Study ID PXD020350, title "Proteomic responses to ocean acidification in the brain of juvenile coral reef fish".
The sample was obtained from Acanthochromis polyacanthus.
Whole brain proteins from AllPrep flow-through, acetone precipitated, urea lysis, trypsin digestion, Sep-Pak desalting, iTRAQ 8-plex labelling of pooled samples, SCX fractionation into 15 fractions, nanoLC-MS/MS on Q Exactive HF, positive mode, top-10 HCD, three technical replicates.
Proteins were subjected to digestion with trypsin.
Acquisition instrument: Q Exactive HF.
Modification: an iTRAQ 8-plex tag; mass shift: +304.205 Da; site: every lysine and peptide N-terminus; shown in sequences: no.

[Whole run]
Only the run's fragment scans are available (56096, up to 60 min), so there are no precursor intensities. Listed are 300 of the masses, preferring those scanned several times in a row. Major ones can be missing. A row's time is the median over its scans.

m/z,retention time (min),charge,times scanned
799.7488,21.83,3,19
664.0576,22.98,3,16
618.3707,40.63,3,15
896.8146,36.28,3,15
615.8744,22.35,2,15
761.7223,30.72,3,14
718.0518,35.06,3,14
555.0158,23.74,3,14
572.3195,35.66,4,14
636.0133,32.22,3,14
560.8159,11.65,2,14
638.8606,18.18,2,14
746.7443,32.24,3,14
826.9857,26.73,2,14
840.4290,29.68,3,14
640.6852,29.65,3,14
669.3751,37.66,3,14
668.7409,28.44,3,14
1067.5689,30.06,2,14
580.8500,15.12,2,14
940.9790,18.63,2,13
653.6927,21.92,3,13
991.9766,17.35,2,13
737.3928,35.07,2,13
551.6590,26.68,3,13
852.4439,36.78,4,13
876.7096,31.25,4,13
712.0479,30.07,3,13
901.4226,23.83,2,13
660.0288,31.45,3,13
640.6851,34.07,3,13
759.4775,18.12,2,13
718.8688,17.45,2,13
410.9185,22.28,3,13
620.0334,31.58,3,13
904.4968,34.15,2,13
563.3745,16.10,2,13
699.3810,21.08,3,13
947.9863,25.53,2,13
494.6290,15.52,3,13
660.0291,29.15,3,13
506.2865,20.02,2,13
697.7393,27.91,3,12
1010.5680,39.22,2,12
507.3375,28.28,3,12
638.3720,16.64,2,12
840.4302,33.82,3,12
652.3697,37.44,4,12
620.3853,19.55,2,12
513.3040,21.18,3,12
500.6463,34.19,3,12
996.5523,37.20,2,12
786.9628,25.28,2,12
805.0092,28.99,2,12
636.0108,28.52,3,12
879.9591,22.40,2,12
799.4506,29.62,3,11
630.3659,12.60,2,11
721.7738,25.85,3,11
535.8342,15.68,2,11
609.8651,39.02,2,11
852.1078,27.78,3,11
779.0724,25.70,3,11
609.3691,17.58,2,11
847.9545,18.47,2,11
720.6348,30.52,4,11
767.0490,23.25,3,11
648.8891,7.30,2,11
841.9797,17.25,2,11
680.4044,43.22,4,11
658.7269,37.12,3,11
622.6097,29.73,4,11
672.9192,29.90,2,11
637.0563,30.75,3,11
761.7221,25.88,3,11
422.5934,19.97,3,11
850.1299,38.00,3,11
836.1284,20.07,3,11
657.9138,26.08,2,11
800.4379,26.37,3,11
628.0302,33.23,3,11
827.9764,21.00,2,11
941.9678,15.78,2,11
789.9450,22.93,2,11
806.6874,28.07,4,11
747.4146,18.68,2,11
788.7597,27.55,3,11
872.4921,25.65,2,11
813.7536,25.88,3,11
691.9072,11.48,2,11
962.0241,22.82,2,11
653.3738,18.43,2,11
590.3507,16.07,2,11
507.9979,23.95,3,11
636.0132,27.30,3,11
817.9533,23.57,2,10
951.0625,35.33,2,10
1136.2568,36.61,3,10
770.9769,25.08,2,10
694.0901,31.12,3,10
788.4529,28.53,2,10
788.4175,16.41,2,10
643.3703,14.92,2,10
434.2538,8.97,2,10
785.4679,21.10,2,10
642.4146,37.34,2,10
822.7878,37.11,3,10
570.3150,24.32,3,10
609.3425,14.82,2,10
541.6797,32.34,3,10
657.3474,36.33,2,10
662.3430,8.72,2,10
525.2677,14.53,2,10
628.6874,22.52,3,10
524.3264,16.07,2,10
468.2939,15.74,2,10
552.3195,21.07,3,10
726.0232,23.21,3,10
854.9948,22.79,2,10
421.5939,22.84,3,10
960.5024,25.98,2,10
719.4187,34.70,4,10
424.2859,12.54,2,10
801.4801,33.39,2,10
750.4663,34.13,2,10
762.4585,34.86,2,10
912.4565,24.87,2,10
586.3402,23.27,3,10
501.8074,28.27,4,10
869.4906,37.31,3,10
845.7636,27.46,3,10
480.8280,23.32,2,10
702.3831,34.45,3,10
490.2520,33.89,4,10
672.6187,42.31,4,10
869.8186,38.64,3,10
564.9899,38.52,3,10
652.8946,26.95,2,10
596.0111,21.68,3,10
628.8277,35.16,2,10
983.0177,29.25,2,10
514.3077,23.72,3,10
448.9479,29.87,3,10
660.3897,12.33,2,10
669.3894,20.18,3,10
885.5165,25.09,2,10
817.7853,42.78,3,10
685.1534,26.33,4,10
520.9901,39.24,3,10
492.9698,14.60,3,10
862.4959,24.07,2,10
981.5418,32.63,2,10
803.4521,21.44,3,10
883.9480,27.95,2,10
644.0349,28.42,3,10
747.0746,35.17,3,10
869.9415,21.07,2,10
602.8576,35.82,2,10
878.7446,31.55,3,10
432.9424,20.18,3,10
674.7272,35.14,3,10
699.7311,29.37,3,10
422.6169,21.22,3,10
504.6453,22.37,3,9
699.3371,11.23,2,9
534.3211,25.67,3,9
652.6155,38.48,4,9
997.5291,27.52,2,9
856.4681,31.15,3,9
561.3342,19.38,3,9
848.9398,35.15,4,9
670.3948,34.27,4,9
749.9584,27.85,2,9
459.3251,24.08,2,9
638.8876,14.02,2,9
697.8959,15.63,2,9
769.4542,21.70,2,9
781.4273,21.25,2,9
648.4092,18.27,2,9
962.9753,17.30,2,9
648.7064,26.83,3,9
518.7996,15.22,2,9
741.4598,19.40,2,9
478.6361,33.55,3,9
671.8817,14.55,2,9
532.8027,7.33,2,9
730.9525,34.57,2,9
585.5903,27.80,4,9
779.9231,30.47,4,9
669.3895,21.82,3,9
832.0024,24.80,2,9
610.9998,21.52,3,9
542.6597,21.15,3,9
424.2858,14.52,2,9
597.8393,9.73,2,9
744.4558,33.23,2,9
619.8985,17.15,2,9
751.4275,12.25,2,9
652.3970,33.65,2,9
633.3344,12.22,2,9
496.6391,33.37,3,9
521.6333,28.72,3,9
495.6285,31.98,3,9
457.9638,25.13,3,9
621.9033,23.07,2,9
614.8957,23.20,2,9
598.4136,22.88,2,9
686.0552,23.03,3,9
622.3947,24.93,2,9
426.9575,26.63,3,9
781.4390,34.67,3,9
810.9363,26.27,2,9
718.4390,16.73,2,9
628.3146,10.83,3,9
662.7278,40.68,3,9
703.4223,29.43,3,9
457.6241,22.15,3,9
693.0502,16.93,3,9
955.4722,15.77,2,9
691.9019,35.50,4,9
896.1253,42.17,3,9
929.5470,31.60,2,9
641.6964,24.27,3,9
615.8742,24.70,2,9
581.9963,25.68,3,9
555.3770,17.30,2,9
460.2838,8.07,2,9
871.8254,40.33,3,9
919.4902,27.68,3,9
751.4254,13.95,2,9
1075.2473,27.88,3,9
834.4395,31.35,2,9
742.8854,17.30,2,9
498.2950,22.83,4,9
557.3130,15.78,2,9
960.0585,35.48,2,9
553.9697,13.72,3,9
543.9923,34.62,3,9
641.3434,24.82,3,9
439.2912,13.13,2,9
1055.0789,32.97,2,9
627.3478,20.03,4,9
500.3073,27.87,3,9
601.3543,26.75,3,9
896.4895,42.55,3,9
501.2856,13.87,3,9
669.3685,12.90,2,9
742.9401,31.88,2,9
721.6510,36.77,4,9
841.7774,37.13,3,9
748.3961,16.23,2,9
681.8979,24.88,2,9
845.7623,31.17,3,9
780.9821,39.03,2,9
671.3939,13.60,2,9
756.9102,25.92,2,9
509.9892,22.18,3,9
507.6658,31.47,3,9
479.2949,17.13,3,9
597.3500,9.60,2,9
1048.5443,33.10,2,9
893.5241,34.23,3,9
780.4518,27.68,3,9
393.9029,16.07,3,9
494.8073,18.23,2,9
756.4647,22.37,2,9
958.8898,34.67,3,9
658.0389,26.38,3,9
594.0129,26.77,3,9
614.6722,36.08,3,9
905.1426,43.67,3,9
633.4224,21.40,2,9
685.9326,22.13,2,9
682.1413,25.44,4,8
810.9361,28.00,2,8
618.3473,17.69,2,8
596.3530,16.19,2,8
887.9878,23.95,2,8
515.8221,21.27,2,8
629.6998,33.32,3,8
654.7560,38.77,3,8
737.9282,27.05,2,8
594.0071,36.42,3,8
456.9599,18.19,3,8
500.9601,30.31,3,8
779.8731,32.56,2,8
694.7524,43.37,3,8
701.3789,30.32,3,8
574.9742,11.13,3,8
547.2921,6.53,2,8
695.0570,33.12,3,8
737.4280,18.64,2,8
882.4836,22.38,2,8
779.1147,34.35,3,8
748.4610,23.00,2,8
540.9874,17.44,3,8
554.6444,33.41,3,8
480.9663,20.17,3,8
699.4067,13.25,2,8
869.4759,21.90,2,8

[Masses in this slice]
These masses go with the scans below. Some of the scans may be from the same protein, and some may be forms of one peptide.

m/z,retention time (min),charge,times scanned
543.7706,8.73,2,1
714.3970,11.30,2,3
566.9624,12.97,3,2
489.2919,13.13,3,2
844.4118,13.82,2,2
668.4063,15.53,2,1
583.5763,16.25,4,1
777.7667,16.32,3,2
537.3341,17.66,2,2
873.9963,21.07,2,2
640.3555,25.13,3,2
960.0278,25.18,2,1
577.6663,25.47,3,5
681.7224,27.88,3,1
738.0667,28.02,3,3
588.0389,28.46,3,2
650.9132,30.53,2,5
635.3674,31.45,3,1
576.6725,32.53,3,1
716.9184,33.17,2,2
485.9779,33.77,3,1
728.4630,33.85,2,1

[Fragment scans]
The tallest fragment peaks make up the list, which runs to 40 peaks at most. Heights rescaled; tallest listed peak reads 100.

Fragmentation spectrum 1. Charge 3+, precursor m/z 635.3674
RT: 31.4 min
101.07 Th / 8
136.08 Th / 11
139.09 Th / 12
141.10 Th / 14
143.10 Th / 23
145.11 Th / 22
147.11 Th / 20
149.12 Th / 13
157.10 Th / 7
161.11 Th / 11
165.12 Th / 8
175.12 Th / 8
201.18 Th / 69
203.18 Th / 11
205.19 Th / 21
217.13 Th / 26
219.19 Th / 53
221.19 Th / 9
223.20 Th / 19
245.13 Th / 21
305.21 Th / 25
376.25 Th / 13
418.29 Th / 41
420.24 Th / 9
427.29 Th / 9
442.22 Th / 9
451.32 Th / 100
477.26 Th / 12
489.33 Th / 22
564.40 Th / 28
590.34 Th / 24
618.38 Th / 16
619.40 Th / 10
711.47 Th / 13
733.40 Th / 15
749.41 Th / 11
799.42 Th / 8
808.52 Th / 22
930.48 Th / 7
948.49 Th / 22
Identified fragments: no assignments
Best hit: unidentified
Several fragments fit a peptide of similar m/z: IAEDSQFPFIK (3+), giving y1 451.32, b2 489.33, y2 564.40, b3 618.38, y3 711.47, b4 733.40, y4 808.52, b6 948.49

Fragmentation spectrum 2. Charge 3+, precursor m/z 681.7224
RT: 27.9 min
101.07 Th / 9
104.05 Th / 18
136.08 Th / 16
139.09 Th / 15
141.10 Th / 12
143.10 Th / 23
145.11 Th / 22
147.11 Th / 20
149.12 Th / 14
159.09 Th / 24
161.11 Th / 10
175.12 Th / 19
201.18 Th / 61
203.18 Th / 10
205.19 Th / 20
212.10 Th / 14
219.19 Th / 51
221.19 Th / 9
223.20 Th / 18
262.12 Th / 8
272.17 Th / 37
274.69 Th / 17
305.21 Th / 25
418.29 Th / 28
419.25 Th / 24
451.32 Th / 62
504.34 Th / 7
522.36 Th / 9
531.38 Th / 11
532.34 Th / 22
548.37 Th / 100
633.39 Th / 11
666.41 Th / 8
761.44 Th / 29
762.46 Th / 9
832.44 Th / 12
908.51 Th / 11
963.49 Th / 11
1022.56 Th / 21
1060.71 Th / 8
Identified fragments: y1 +K 451.32, y2 +P 548.37, y2^2 274.69, b1 +N 419.25, b2 +L 532.34, b3 +T 633.39, b4 +Q 761.44, b5 +F 908.51, b6 +N 1022.56, a2 504.34, imm Q 101.07, imm M 104.05, tag ion 305.21
Best hit: NLTQFNMQTLPK - 99%
From: Eukaryotic translation initiation factor 3 subunit D (EIF3D, A0A3Q1ED61)

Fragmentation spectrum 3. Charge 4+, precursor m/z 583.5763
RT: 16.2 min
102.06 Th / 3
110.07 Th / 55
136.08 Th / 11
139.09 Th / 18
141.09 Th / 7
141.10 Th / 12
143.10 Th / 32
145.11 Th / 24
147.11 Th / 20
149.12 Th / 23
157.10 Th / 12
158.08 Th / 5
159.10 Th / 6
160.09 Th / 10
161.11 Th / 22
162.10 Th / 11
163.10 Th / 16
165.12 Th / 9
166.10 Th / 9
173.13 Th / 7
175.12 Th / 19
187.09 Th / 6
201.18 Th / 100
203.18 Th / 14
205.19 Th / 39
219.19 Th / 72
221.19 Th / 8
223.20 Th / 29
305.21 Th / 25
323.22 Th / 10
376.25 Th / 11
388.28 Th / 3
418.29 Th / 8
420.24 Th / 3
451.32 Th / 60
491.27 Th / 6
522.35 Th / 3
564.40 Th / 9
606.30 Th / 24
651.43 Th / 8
Identified fragments: y1 +K 451.32, y2 +L 564.40, y3 +S 651.43, b1 +A 376.25, b2 +D 491.27, b3 +D 606.30, imm E 102.06, tag ion 305.21
Best hit: ADDLGKGGNDESLK - 90%
From: Superoxide dismutase [Cu-Zn] (A0A3Q1F2M8)

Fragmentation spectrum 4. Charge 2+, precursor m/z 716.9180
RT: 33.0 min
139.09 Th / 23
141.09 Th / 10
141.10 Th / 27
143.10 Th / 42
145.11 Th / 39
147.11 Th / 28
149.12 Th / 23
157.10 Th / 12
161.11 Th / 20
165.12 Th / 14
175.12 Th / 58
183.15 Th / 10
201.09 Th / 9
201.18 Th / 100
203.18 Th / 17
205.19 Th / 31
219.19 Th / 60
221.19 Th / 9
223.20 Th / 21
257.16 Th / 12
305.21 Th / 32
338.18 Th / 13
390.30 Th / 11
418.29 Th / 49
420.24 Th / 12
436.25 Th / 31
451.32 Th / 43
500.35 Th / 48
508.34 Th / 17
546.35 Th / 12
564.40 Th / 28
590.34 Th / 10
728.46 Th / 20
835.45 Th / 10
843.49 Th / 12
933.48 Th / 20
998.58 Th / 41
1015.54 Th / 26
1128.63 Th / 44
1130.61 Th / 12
Identified fragments: y1 +R 175.12, y4 +LIV 500.35, y6 +ID 728.46, y7 +D 843.49, y9 +GD 1015.54, b1 +L 418.29, b3 +GD 590.34, b6 +DID 933.48, y2-NH3 257.16, a1 390.30, tag ion 305.21
Best hit: LGDDIDLIVR - 99%
From: Eukaryotic translation initiation factor 3 subunit D (EIF3D, A0A3Q1ED61)

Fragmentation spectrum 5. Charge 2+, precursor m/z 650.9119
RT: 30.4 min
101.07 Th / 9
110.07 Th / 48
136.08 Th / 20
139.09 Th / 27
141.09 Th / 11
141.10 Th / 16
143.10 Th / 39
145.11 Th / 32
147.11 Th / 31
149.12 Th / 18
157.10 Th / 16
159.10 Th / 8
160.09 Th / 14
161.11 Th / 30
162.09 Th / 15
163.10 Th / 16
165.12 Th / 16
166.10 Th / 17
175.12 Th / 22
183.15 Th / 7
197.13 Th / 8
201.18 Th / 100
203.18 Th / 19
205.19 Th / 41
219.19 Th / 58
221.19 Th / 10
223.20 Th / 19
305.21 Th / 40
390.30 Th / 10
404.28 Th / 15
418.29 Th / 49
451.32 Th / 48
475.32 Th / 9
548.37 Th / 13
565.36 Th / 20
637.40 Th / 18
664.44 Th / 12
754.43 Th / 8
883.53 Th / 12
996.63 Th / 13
Identified fragments: no assignments
Best hit: no reliable match

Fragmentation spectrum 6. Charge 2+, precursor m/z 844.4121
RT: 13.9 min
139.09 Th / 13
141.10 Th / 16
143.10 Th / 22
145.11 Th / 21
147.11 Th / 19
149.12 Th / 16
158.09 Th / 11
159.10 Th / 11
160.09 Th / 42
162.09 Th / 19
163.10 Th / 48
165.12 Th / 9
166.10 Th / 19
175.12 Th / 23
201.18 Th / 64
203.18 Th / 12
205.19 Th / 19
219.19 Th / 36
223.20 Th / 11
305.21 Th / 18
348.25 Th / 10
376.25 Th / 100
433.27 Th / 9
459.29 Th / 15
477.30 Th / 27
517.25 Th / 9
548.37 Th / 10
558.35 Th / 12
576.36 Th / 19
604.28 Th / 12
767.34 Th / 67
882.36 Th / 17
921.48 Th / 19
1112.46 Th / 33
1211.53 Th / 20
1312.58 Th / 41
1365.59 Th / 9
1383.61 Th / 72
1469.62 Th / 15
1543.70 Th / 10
Identified fragments: y1 +R 175.12, y7 517.25, y8 +S 604.28, y9 +Y 767.34, y10 +D 882.36, y12 +TE 1112.46, y13 +V 1211.53, y14 +T 1312.58, b1 +A 376.25, b2 +T 477.30, b3 +V 576.36, b6 +TED 921.48, y1-NH3 158.09, b2-H2O 459.29, b3-H2O 558.35, a1 348.25, a3 548.37
Best hit: ATVTEDYSGGGGGGR - 99%
From: RNA binding motif protein 45 (A0A3Q1GE77)

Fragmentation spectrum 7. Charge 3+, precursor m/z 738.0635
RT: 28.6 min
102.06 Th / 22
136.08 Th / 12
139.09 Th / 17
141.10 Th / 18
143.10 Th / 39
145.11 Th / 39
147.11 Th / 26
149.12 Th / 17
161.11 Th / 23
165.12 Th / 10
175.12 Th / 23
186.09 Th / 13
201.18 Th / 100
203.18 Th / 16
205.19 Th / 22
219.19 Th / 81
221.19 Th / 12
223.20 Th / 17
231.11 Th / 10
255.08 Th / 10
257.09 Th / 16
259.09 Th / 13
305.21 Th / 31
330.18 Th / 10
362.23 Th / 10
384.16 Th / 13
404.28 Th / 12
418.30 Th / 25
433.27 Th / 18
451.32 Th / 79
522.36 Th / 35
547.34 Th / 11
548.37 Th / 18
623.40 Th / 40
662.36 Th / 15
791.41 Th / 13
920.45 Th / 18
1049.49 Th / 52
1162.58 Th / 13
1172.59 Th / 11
Identified fragments: y1 +K 451.32, y2 +A 522.36, y3 +T 623.40, y5^2 +EL 433.27, b1 +L 418.30, b2 +E 547.34, b3 +D 662.36, b4 +E 791.41, b5 +E 920.45, b6 +E 1049.49, b7 +L 1162.58, imm E 102.06, tag ion 305.21
Best hit: LEDEEELNAELTAK - 99%
From: Myosin-4-like (A0A3Q1GZK9)

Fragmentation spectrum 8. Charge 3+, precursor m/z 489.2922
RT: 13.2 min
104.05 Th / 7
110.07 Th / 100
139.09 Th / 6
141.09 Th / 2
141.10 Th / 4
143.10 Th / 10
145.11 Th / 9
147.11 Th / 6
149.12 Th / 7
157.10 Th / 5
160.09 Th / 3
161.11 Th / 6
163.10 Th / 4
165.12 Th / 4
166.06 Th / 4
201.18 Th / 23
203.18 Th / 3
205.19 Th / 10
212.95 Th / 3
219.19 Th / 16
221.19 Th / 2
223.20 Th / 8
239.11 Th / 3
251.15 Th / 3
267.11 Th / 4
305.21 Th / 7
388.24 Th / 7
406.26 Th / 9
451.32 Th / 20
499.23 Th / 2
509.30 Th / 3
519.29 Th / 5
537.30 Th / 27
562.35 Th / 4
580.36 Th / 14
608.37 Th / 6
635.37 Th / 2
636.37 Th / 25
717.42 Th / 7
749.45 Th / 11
Identified fragments: y1 +K 451.32, y2 +E 580.36, y3 +H 717.42, b1 +T 406.26, b2 +M 537.30, b3 +V 636.37, b4 +I 749.45, y2-H2O 562.35, b2-H2O 519.29, a2 509.30, a3 608.37, int(HE-CO) 239.11, int(IH) 251.15, int(HE) 267.11, imm M 104.05, imm H 110.07, tag ion 305.21
Best hit: TMVIHEK - 99%
From: Superoxide dismutase [Cu-Zn] (A0A3Q1F2M8)

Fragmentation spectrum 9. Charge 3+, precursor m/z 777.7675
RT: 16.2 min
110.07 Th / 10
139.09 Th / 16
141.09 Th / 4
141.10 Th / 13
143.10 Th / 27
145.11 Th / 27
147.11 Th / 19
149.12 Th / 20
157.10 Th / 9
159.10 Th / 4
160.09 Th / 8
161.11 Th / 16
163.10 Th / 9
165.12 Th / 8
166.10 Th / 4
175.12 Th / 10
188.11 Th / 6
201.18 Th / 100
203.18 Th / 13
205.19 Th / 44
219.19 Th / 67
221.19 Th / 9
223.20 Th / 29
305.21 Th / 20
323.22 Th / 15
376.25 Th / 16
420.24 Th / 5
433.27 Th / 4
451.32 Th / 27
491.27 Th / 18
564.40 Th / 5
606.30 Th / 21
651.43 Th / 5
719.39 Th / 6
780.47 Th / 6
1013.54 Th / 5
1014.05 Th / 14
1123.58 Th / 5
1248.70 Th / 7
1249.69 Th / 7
Same neutral mass as scan 3, at another charge and at about the same time. The peaks in common include scan 3's b1, b2, b3, y1, y2 and y3.
Identified fragments: y1 +K 451.32, y2 +L 564.40, y3 +S 651.43, y4 +E 780.47, y8 1123.58, b1 +A 376.25, b2 +D 491.27, b3 +D 606.30, b4 +L 719.39, b7-NH3 1248.70, tag ion 305.21
Best hit: ADDLGKGGNDESLK - 99%
From: Superoxide dismutase [Cu-Zn] (A0A3Q1F2M8)

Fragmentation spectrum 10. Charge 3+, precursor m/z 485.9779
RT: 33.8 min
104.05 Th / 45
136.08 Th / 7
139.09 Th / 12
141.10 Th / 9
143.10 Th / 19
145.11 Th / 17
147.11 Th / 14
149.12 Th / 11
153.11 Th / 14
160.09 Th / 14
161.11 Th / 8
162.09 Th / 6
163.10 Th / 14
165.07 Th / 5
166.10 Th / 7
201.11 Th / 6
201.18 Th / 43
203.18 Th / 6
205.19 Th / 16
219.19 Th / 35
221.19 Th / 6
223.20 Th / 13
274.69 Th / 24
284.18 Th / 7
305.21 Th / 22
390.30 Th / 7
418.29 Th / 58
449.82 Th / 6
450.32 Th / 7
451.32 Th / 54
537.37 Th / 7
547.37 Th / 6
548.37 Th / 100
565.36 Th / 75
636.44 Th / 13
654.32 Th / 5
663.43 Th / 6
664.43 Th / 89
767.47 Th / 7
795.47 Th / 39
Identified fragments: y1 +K 451.32, y2 +P 548.37, y2^2 274.69, b1 +I 418.29, b2 +F 565.36, b3 +V 664.43, b4 +M 795.47, a1 390.30, a2 537.37, a3 636.44, a4 767.47, imm M 104.05, tag ion 305.21
Best hit: IFVMIPK - 99%
From: RNA binding motif protein 45 (A0A3Q1GE77)

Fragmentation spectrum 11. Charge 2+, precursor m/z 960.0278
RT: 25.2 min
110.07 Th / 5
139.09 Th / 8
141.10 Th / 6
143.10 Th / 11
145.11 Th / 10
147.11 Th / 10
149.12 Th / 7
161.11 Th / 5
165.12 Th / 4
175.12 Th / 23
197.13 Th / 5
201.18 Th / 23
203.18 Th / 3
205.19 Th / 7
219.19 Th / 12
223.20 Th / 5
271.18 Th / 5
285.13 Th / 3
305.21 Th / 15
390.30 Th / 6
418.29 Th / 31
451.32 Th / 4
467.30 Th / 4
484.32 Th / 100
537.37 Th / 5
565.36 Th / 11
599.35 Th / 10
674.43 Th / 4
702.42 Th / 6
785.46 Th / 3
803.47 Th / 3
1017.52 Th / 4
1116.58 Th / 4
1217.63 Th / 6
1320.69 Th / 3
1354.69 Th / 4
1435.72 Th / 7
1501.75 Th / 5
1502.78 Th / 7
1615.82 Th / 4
Identified fragments: y1 +R 175.12, y4 +PVI 484.32, y5 +D 599.35, y9 1017.52, y10 +V 1116.58, y11 +T 1217.63, y12 +H 1354.69, y13 +F 1501.75, b1 +I 418.29, b2 +F 565.36, b3 +H 702.42, b4 +T 803.47, b9 1320.69, b10 +D 1435.72, y2-NH3 271.18, y4-NH3 467.30, b4-H2O 785.46, a1 390.30, a2 537.37, a3 674.43, int(PV) 197.13, int(FH) 285.13, imm H 110.07, tag ion 305.21
Best hit: IFHTVTTTDDPVIR - 99%
From: Eukaryotic translation initiation factor 3 subunit D (EIF3D, A0A3Q1ED61)

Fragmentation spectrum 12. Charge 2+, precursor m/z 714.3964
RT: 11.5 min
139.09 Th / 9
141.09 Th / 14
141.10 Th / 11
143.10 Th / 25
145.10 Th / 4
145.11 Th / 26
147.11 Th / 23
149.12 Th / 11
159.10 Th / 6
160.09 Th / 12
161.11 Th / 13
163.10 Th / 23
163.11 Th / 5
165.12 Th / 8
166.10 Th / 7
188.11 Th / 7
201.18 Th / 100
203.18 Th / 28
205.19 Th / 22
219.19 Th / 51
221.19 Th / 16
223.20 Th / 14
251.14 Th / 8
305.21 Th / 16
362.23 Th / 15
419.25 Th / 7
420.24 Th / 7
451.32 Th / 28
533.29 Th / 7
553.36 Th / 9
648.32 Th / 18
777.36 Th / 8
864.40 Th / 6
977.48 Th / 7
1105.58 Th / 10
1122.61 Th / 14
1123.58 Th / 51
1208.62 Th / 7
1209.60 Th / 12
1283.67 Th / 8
Identified fragments: y1 +K 451.32, b1 +G 362.23, b2 +G 419.25, b3 +N 533.29, b4 +D 648.32, b5 +E 777.36, b6 +S 864.40, b7 +L 977.48, tag ion 305.21
Best hit: GGNDESLK - 90%
From: Superoxide dismutase [Cu-Zn] (A0A3Q1F2M8)

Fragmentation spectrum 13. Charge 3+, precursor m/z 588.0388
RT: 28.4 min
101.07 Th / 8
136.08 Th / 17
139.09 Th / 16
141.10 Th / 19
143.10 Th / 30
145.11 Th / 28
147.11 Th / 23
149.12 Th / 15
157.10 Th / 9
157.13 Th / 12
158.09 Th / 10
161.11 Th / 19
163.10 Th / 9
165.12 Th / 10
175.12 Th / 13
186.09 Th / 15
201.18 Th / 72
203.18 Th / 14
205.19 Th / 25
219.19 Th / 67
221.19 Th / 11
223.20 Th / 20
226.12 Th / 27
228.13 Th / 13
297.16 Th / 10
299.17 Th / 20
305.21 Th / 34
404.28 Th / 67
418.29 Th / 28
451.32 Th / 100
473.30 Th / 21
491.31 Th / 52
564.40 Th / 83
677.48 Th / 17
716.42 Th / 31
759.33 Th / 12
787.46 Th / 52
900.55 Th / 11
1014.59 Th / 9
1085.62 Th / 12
Identified fragments: y1 +K 451.32, y2 +I 564.40, y3 +I 677.48, b1 +V 404.28, b2 +S 491.31, b4 +PQ 716.42, b5 +A 787.46, b6 +L 900.55, b7 +N 1014.59, b8 +A 1085.62, b2-H2O 473.30, int(NA-CO) 158.09, int(NA) 186.09, int(PQ) 226.12, int(LN) 228.13, int(PQA) 297.16, int(ALN) 299.17, imm Q 101.07, tag ion 305.21
Best hit: VSPQALNAIIK - 99%
From: Grancalcin (A0A3Q1G9Q3)

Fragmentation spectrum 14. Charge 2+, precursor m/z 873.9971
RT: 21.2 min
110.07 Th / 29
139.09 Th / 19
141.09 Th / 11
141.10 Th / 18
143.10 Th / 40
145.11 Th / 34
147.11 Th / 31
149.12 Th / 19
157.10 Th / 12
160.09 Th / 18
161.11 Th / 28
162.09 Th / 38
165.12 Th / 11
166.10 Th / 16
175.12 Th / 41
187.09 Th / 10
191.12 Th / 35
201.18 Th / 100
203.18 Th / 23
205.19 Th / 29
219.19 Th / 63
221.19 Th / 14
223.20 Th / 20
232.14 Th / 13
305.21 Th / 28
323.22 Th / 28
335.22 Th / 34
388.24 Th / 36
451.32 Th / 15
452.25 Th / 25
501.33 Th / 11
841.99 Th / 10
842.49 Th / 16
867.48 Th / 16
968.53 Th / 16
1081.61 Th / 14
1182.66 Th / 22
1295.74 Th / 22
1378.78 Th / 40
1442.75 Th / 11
Identified fragments: y1 +R 175.12, y2 +G 232.14, y8 867.48, y9 +T 968.53, y10 +L 1081.61, y11 +T 1182.66, y12 +L 1295.74, b1 +M(ox) 452.25, b2-CH4SO 501.33, prec-CH4SO^2 841.99, imm H 110.07, prec-CH4SO^2+i 842.49
Best hit: M(ox)LTLTGQHSIIGR - 99%
From: Superoxide dismutase [Cu-Zn] (A0A3Q1F2M8)

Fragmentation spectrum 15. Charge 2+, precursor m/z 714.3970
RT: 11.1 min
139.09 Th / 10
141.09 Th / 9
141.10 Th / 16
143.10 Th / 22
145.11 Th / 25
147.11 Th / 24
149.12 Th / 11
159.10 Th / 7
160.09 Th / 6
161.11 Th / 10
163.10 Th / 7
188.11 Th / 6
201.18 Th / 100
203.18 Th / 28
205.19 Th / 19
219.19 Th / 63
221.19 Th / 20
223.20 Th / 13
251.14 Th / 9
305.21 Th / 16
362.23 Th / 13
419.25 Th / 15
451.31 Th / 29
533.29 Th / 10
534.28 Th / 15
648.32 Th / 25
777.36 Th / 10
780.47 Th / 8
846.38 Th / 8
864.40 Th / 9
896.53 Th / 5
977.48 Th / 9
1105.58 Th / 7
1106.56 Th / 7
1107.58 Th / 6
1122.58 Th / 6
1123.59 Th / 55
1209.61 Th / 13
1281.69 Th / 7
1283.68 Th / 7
Same precursor as scan 12 and at about the same time. Recurring here: that scan's b1, b2, b3, b4, b5, b6, b7 and y1.
Identified fragments: y1 +K 451.31, y4 +ESL 780.47, b1 +G 362.23, b2 +G 419.25, b3 +N 533.29, b4 +D 648.32, b5 +E 777.36, b6 +S 864.40, b7 +L 977.48, b6-H2O 846.38, tag ion 305.21
Best hit: GGNDESLK - 99%
From: Superoxide dismutase [Cu-Zn] (A0A3Q1F2M8)

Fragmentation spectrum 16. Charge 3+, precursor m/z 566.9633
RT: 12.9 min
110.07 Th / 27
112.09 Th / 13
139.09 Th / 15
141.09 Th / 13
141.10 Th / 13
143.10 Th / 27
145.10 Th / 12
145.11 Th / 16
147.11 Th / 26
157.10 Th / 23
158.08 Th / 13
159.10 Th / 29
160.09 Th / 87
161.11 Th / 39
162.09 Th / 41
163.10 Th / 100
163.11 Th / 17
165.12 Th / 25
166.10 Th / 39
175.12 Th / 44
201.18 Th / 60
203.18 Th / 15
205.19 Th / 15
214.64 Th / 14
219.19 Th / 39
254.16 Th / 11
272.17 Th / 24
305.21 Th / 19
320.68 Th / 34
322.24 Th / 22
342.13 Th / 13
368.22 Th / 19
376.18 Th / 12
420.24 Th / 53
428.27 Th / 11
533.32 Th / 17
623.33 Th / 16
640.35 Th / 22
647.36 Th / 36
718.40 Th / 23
Identified fragments: y1 +R 175.12, y2 +P 272.17, y3 +R 428.27, y3^2 214.64, y5 +PD 640.35, y5^2 320.68, b1 +D 420.24, b2 +L 533.32, b3 +N 647.36, b4 +A 718.40, y2-H2O 254.16, y5-NH3 623.33, int(PED) 342.13, imm R-NH3 112.09, tag ion 305.21
Best hit: DLNAPEDPDRPR - 99%
From: Syntaxin binding protein 5L (A0A3Q1GYJ7)

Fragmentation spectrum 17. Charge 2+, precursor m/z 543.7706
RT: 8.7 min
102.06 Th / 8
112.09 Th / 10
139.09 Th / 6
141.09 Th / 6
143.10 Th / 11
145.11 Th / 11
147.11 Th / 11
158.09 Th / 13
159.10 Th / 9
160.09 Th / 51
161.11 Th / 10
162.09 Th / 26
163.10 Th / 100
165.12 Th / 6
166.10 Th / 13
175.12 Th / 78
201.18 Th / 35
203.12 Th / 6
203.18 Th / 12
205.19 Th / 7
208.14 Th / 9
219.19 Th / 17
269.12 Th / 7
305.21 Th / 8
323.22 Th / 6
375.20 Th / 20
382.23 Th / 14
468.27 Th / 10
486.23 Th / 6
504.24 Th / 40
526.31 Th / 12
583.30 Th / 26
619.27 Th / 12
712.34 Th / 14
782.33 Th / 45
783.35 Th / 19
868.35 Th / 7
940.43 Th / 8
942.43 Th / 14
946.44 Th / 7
Identified fragments: no assignments
Best hit: no peptide assigned

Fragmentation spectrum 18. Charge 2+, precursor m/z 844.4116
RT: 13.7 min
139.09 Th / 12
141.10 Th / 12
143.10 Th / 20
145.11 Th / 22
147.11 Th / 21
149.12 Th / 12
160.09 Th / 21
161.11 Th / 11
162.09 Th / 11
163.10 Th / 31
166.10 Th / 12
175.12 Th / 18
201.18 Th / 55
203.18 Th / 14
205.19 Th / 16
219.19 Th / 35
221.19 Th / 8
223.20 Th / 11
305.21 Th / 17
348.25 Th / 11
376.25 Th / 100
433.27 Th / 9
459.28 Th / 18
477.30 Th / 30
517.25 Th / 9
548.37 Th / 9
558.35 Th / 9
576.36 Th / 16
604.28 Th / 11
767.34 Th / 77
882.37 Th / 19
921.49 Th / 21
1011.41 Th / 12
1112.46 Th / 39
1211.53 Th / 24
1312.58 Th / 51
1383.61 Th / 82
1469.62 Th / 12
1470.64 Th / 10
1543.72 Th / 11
Same precursor as scan 6 and at about the same time. The peaks in common include that scan's y1, y7, y8, y9, y10, y12, y13 and y14.
Identified fragments: y1 +R 175.12, y7 517.25, y8 +S 604.28, y9 +Y 767.34, y10 +D 882.37, y11 +E 1011.41, y12 +T 1112.46, y13 +V 1211.53, y14 +T 1312.58, b1 +A 376.25, b2 +T 477.30, b3 +V 576.36, b6 +TED 921.49, b2-H2O 459.28, b3-H2O 558.35, a1 348.25, a3 548.37, tag ion 305.21
Best hit: ATVTEDYSGGGGGGR - 99%
From: RNA binding motif protein 45 (A0A3Q1GE77)

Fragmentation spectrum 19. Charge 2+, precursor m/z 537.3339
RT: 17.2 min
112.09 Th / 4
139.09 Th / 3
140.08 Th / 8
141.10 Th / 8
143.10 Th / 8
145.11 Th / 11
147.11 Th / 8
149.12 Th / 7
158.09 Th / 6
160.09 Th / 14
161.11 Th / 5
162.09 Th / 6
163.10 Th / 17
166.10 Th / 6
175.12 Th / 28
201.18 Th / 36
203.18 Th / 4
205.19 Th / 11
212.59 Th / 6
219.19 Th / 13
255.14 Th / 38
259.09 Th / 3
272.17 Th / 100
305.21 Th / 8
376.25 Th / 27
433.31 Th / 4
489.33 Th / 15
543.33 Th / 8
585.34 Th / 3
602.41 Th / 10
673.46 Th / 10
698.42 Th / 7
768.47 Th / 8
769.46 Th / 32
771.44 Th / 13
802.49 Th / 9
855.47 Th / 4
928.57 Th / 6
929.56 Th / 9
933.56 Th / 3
Identified fragments: y1 +R 175.12, y2 +P 272.17, y5 +LAE 585.34, y6 +I 698.42, b1 +A 376.25, b2 +I 489.33, b3 +L 602.41, b4 +A 673.46, b5 +E 802.49, y1-NH3 158.09, y2-NH3 255.14, imm R-NH3 112.09
Best hit: AILAEPR - 99%
From: RNA binding motif protein 45 (A0A3Q1GE77)

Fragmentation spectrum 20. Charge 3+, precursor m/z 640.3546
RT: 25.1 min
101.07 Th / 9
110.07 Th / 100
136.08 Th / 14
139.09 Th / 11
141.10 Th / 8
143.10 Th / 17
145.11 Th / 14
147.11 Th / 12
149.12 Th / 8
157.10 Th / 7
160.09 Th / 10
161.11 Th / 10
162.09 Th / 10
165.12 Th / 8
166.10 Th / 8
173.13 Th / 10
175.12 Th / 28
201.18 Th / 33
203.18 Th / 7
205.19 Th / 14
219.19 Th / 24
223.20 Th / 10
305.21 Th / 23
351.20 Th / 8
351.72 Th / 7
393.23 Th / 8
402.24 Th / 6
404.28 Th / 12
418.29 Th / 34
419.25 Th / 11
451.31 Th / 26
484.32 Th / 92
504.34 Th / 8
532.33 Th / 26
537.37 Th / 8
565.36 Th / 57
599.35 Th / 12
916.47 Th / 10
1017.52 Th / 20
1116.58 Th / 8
Same neutral mass as scan 11, in a different charge state and at about the same time. Shared peaks include that scan's b1, b2, y1, y4, y5, y9 and y10.
Identified fragments: y1 +R 175.12, y4 +PVI 484.32, y5 +D 599.35, y8 +TTD 916.47, y9 +T 1017.52, y10 +V 1116.58, b1 +I 418.29, b2 +F 565.36, b3^2 +H 351.72, b4^2 +T 402.24, b4-H2O^2 393.23, a2 537.37, imm H 110.07, tag ion 305.21
Best hit: IFHTVTTTDDPVIR - 99%
From: Eukaryotic translation initiation factor 3 subunit D (EIF3D, A0A3Q1ED61)

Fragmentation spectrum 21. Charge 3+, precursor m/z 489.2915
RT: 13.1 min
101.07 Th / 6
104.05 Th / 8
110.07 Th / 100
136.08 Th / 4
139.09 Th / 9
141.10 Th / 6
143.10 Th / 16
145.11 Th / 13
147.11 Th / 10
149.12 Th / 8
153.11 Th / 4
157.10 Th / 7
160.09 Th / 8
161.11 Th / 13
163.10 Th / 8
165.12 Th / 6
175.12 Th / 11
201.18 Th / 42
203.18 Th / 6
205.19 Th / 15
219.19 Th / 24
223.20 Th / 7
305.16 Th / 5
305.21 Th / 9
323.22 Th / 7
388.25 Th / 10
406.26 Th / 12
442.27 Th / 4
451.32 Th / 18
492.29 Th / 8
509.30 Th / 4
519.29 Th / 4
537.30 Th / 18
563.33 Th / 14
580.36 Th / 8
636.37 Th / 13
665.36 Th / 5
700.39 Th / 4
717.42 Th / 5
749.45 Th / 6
Same precursor as scan 8 and at about the same time. Shared peaks include that scan's b1, b2, b3, b4, y1, y2 and y3.
Identified fragments: y1 +K 451.32, y2 +E 580.36, y3 +H 717.42, b1 +T 406.26, b2 +M 537.30, b3 +V 636.37, b4 +I 749.45, y2-NH3 563.33, y3-NH3 700.39, b2-H2O 519.29, a2 509.30, imm M 104.05, imm H 110.07, tag ion 305.21
Best hit: TMVIHEK - 99%
From: Superoxide dismutase [Cu-Zn] (A0A3Q1F2M8)

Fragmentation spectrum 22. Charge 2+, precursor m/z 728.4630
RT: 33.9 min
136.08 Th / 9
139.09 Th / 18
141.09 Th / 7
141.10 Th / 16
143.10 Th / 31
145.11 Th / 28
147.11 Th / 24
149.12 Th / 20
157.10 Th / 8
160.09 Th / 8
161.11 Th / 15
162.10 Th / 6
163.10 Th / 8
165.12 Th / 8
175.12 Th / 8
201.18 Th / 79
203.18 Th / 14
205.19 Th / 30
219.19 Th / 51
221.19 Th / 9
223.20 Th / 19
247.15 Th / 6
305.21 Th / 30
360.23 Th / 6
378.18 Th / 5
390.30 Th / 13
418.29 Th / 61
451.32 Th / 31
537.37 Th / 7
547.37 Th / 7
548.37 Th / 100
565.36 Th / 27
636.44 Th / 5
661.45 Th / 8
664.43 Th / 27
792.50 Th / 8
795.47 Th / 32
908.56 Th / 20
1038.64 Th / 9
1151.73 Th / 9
Same neutral mass as scan 10, in a different charge state and at about the same time. Shared peaks include that scan's b1, b2, b3, b4, y1 and y2.
Identified fragments: y1 +K 451.32, y2 +P 548.37, y3 +I 661.45, y4 +M 792.50, y6 +FV 1038.64, b1 +I 418.29, b2 +F 565.36, b3 +V 664.43, b4 +M 795.47, b5 +I 908.56, a1 390.30, a2 537.37, a3 636.44, int(FVM) 378.18, tag ion 305.21
Best hit: IFVMIPK - 99%
From: RNA binding motif protein 45 (A0A3Q1GE77)

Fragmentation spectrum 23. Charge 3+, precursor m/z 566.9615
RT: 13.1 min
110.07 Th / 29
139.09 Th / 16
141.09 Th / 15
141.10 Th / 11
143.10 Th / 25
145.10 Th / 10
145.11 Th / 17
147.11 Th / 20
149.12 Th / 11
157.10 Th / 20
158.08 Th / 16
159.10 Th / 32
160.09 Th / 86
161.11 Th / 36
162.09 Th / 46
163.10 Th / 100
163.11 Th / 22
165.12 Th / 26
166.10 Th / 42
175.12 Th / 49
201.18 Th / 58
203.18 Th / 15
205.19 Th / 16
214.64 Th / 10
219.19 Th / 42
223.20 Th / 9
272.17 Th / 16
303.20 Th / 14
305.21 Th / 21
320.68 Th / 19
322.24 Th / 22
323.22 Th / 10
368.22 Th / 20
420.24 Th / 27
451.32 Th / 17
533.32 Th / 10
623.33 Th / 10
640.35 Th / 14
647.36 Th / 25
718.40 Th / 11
Same precursor as scan 16 and at about the same time. Recurring here: that scan's b2, b3, b4, y1, y2, y3^2, y5 and y5^2.
Identified fragments: y1 +R 175.12, y2 +P 272.17, y3^2 +R 214.64, y5 +PD 640.35, y5^2 320.68, b1 +D 420.24, b2 +L 533.32, b3 +N 647.36, b4 +A 718.40, y5-NH3 623.33
Best hit: DLNAPEDPDRPR - 99%
From: Syntaxin binding protein 5L (A0A3Q1GYJ7)

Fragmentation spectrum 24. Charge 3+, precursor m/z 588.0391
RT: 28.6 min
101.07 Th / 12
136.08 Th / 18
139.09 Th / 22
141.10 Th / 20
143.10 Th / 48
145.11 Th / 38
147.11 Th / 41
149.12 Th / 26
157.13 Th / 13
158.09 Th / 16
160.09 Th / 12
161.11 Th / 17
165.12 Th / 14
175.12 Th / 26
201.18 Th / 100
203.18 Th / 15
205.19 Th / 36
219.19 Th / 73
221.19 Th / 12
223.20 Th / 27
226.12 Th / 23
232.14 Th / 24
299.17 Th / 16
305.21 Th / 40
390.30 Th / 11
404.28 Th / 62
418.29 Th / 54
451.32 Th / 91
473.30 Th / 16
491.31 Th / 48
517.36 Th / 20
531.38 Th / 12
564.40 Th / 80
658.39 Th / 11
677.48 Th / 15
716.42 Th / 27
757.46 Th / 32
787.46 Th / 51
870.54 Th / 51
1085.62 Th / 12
Same precursor as scan 13 and at about the same time. Recurring here: that scan's b1, b2, b4, b5, b8, y1, y2 and y3.
Identified fragments: y1 +K 451.32, y2 +I 564.40, y3 +I 677.48, b1 +V 404.28, b2 +S 491.31, b4 +PQ 716.42, b5 +A 787.46, b8 +LNA 1085.62, b2-H2O 473.30, int(ALN) 299.17, imm Q 101.07, tag ion 305.21
Best hit: VSPQALNAIIK - 99%
From: Grancalcin (A0A3Q1G9Q3)

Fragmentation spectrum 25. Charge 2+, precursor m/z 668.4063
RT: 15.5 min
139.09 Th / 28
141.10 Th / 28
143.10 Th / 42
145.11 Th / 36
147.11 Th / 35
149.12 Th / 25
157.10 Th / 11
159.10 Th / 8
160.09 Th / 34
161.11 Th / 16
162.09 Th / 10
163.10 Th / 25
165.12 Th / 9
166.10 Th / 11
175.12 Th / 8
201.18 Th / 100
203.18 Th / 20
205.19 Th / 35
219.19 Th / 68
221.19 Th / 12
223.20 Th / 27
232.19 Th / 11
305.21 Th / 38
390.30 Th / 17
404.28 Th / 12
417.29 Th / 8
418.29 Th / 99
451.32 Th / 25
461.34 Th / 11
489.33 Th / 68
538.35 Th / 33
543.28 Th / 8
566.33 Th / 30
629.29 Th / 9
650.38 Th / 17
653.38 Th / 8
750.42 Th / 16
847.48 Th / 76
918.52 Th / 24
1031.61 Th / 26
Identified fragments: y1 +K 451.32, y2 +S 538.35, y3 +D 653.38, y4 +P 750.42, y5 +P 847.48, y6 +A 918.52, b1 +L 418.29, b2 +A 489.33, a1 390.30, a2 461.34, tag ion 305.21
Best hit: LAPPDSK - 99%
From: RNA binding motif protein 45 (A0A3Q1GE77)

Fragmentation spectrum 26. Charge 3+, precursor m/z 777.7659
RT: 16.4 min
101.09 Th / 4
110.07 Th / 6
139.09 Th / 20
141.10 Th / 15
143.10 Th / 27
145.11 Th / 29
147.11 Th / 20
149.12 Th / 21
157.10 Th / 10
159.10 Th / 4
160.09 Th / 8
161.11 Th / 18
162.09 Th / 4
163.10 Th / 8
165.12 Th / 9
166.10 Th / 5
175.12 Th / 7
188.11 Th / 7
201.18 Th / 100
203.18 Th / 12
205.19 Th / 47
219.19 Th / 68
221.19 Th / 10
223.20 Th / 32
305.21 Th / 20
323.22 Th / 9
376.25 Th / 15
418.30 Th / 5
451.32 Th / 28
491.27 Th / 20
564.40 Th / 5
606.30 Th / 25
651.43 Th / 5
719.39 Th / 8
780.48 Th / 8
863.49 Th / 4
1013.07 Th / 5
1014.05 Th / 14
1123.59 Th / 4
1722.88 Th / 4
Same neutral mass as scan 3, at another charge and at about the same time. Shared peaks include scan 3's b1, b2, b3, y1, y2 and y3.
Identified fragments: y1 +K 451.32, y2 +L 564.40, y3 +S 651.43, y4 +E 780.48, y8 1123.59, y11^2 +LGK 863.49, b1 +A 376.25, b2 +D 491.27, b3 +D 606.30, b4 +L 719.39, tag ion 305.21
Best hit: ADDLGKGGNDESLK - 99%
From: Superoxide dismutase [Cu-Zn] (A0A3Q1F2M8)

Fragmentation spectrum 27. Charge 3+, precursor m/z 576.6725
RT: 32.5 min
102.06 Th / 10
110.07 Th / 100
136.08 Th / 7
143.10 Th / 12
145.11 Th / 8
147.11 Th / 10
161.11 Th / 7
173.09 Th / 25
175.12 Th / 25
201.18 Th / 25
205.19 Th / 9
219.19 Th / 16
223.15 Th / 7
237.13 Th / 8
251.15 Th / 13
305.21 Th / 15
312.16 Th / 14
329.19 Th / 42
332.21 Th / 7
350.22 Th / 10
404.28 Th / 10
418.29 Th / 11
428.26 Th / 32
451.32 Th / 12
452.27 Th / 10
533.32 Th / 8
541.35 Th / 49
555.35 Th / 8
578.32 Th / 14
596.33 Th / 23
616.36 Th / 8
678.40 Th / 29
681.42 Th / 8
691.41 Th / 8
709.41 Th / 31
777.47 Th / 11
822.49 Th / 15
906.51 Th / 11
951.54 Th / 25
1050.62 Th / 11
Identified fragments: y1 +R 175.12, y3 +PG 329.19, y4 +V 428.26, y5 +L 541.35, y6 +H 678.40, y7 +V 777.47, y8 +E 906.51, b3 +FGS 596.33, b4 +L 709.41, b5 +I 822.49, b6 +E 951.54, b7 +V 1050.62, y3-NH3 312.16, b3-H2O 578.32, b4-H2O 691.41, a4 681.42, int(HL-CO) 223.15, int(VH) 237.13, int(HL) 251.15, int(VHL) 350.22, imm E 102.06, imm H 110.07
Best hit: FGSLIEVHLVPGR - 99%
From: RNA binding motif protein 45 (A0A3Q1GE77)

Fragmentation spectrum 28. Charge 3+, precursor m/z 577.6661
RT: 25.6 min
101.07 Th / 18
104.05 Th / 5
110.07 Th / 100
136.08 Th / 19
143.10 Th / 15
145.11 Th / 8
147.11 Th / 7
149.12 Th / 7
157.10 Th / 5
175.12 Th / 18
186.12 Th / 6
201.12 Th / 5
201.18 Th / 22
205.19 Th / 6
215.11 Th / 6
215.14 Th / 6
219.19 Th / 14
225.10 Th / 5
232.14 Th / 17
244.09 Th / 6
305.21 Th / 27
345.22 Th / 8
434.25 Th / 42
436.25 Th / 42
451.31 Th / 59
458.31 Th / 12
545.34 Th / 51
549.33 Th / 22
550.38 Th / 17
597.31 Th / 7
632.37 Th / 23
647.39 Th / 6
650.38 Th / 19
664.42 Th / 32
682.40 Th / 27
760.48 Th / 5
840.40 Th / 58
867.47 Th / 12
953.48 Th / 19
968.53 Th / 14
Compared with scan 14, the neutral mass is about 16.00 Da lighter. Recurring here: that scan's y1, y2, y8 and y9. Shifted by that mass: scan 14's b1 to 436.25.
Identified fragments: y1 +R 175.12, y2 +G 232.14, y3 +I 345.22, y4 +I 458.31, y5 +S 545.34, y6 +H 682.40, y8 +GQ 867.47, y8^2 434.25, y9 +T 968.53, b1 +M 436.25, b2 +L 549.33, b3 +T 650.38, y2-NH3 215.11, b3-H2O 632.37, int(SI) 201.12, int(LT) 215.14, int(HS) 225.10, imm Q 101.07, imm M 104.05, imm H 110.07
Best hit: MLTLTGQHSIIGR - 99%
From: Superoxide dismutase [Cu-Zn] (A0A3Q1F2M8)

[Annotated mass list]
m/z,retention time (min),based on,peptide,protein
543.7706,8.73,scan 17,unlabelled,-
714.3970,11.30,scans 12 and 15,GGNDESLK,Superoxide dismutase [Cu-Zn] (A0A3Q1F2M8)
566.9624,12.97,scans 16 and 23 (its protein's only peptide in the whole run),DLNAPEDPDRPR,Syntaxin binding protein 5L (A0A3Q1GYJ7) (rests on one peptide)
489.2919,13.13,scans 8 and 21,TMVIHEK,Superoxide dismutase [Cu-Zn] (A0A3Q1F2M8)
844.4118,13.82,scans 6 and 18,ATVTEDYSGGGGGGR,RNA binding motif protein 45 (A0A3Q1GE77)
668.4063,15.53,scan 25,LAPPDSK,RNA binding motif protein 45 (A0A3Q1GE77)
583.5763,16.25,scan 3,ADDLGKGGNDESLK,Superoxide dismutase [Cu-Zn] (A0A3Q1F2M8)
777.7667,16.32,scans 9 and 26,ADDLGKGGNDESLK,Superoxide dismutase [Cu-Zn] (A0A3Q1F2M8)
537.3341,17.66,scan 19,AILAEPR,RNA binding motif protein 45 (A0A3Q1GE77)
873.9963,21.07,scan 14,M(ox)LTLTGQHSIIGR,Superoxide dismutase [Cu-Zn] (A0A3Q1F2M8)
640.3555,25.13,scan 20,IFHTVTTTDDPVIR,EIF3D
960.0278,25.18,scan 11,IFHTVTTTDDPVIR,EIF3D
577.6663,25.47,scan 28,MLTLTGQHSIIGR,Superoxide dismutase [Cu-Zn] (A0A3Q1F2M8)
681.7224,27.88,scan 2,NLTQFNMQTLPK,EIF3D
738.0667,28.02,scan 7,LEDEEELNAELTAK,Myosin-4-like (A0A3Q1GZK9)
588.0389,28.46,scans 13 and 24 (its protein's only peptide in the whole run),VSPQALNAIIK,Grancalcin (A0A3Q1G9Q3) (rests on one peptide)
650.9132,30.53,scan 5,unlabelled,-
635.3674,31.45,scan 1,unlabelled,-
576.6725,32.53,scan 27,FGSLIEVHLVPGR,RNA binding motif protein 45 (A0A3Q1GE77)
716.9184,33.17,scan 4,LGDDIDLIVR,EIF3D
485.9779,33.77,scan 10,IFVMIPK,RNA binding motif protein 45 (A0A3Q1GE77)
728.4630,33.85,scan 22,IFVMIPK,RNA binding motif protein 45 (A0A3Q1GE77)

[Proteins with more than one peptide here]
- Scans 2, 4, 11 and 20: 3 peptides of Eukaryotic translation initiation factor 3 subunit D (EIF3D, A0A3Q1ED61). These scans cover residues 113-124, 226-239 and 368-377 of its 560 residues.
- Scans 3, 8, 9, 12, 14, 15, 21, 26 and 28: 4 peptides of Superoxide dismutase [Cu-Zn] (A0A3Q1F2M8). These scans cover residues 104-137 of its 154 residues.
- Scans 6, 10, 18, 19, 22, 25 and 27: 5 peptides of RNA binding motif protein 45 (A0A3Q1GE77). These scans cover residues 115-121, 179-185, 188-202, 381-387 and 413-425 of its 474 residues.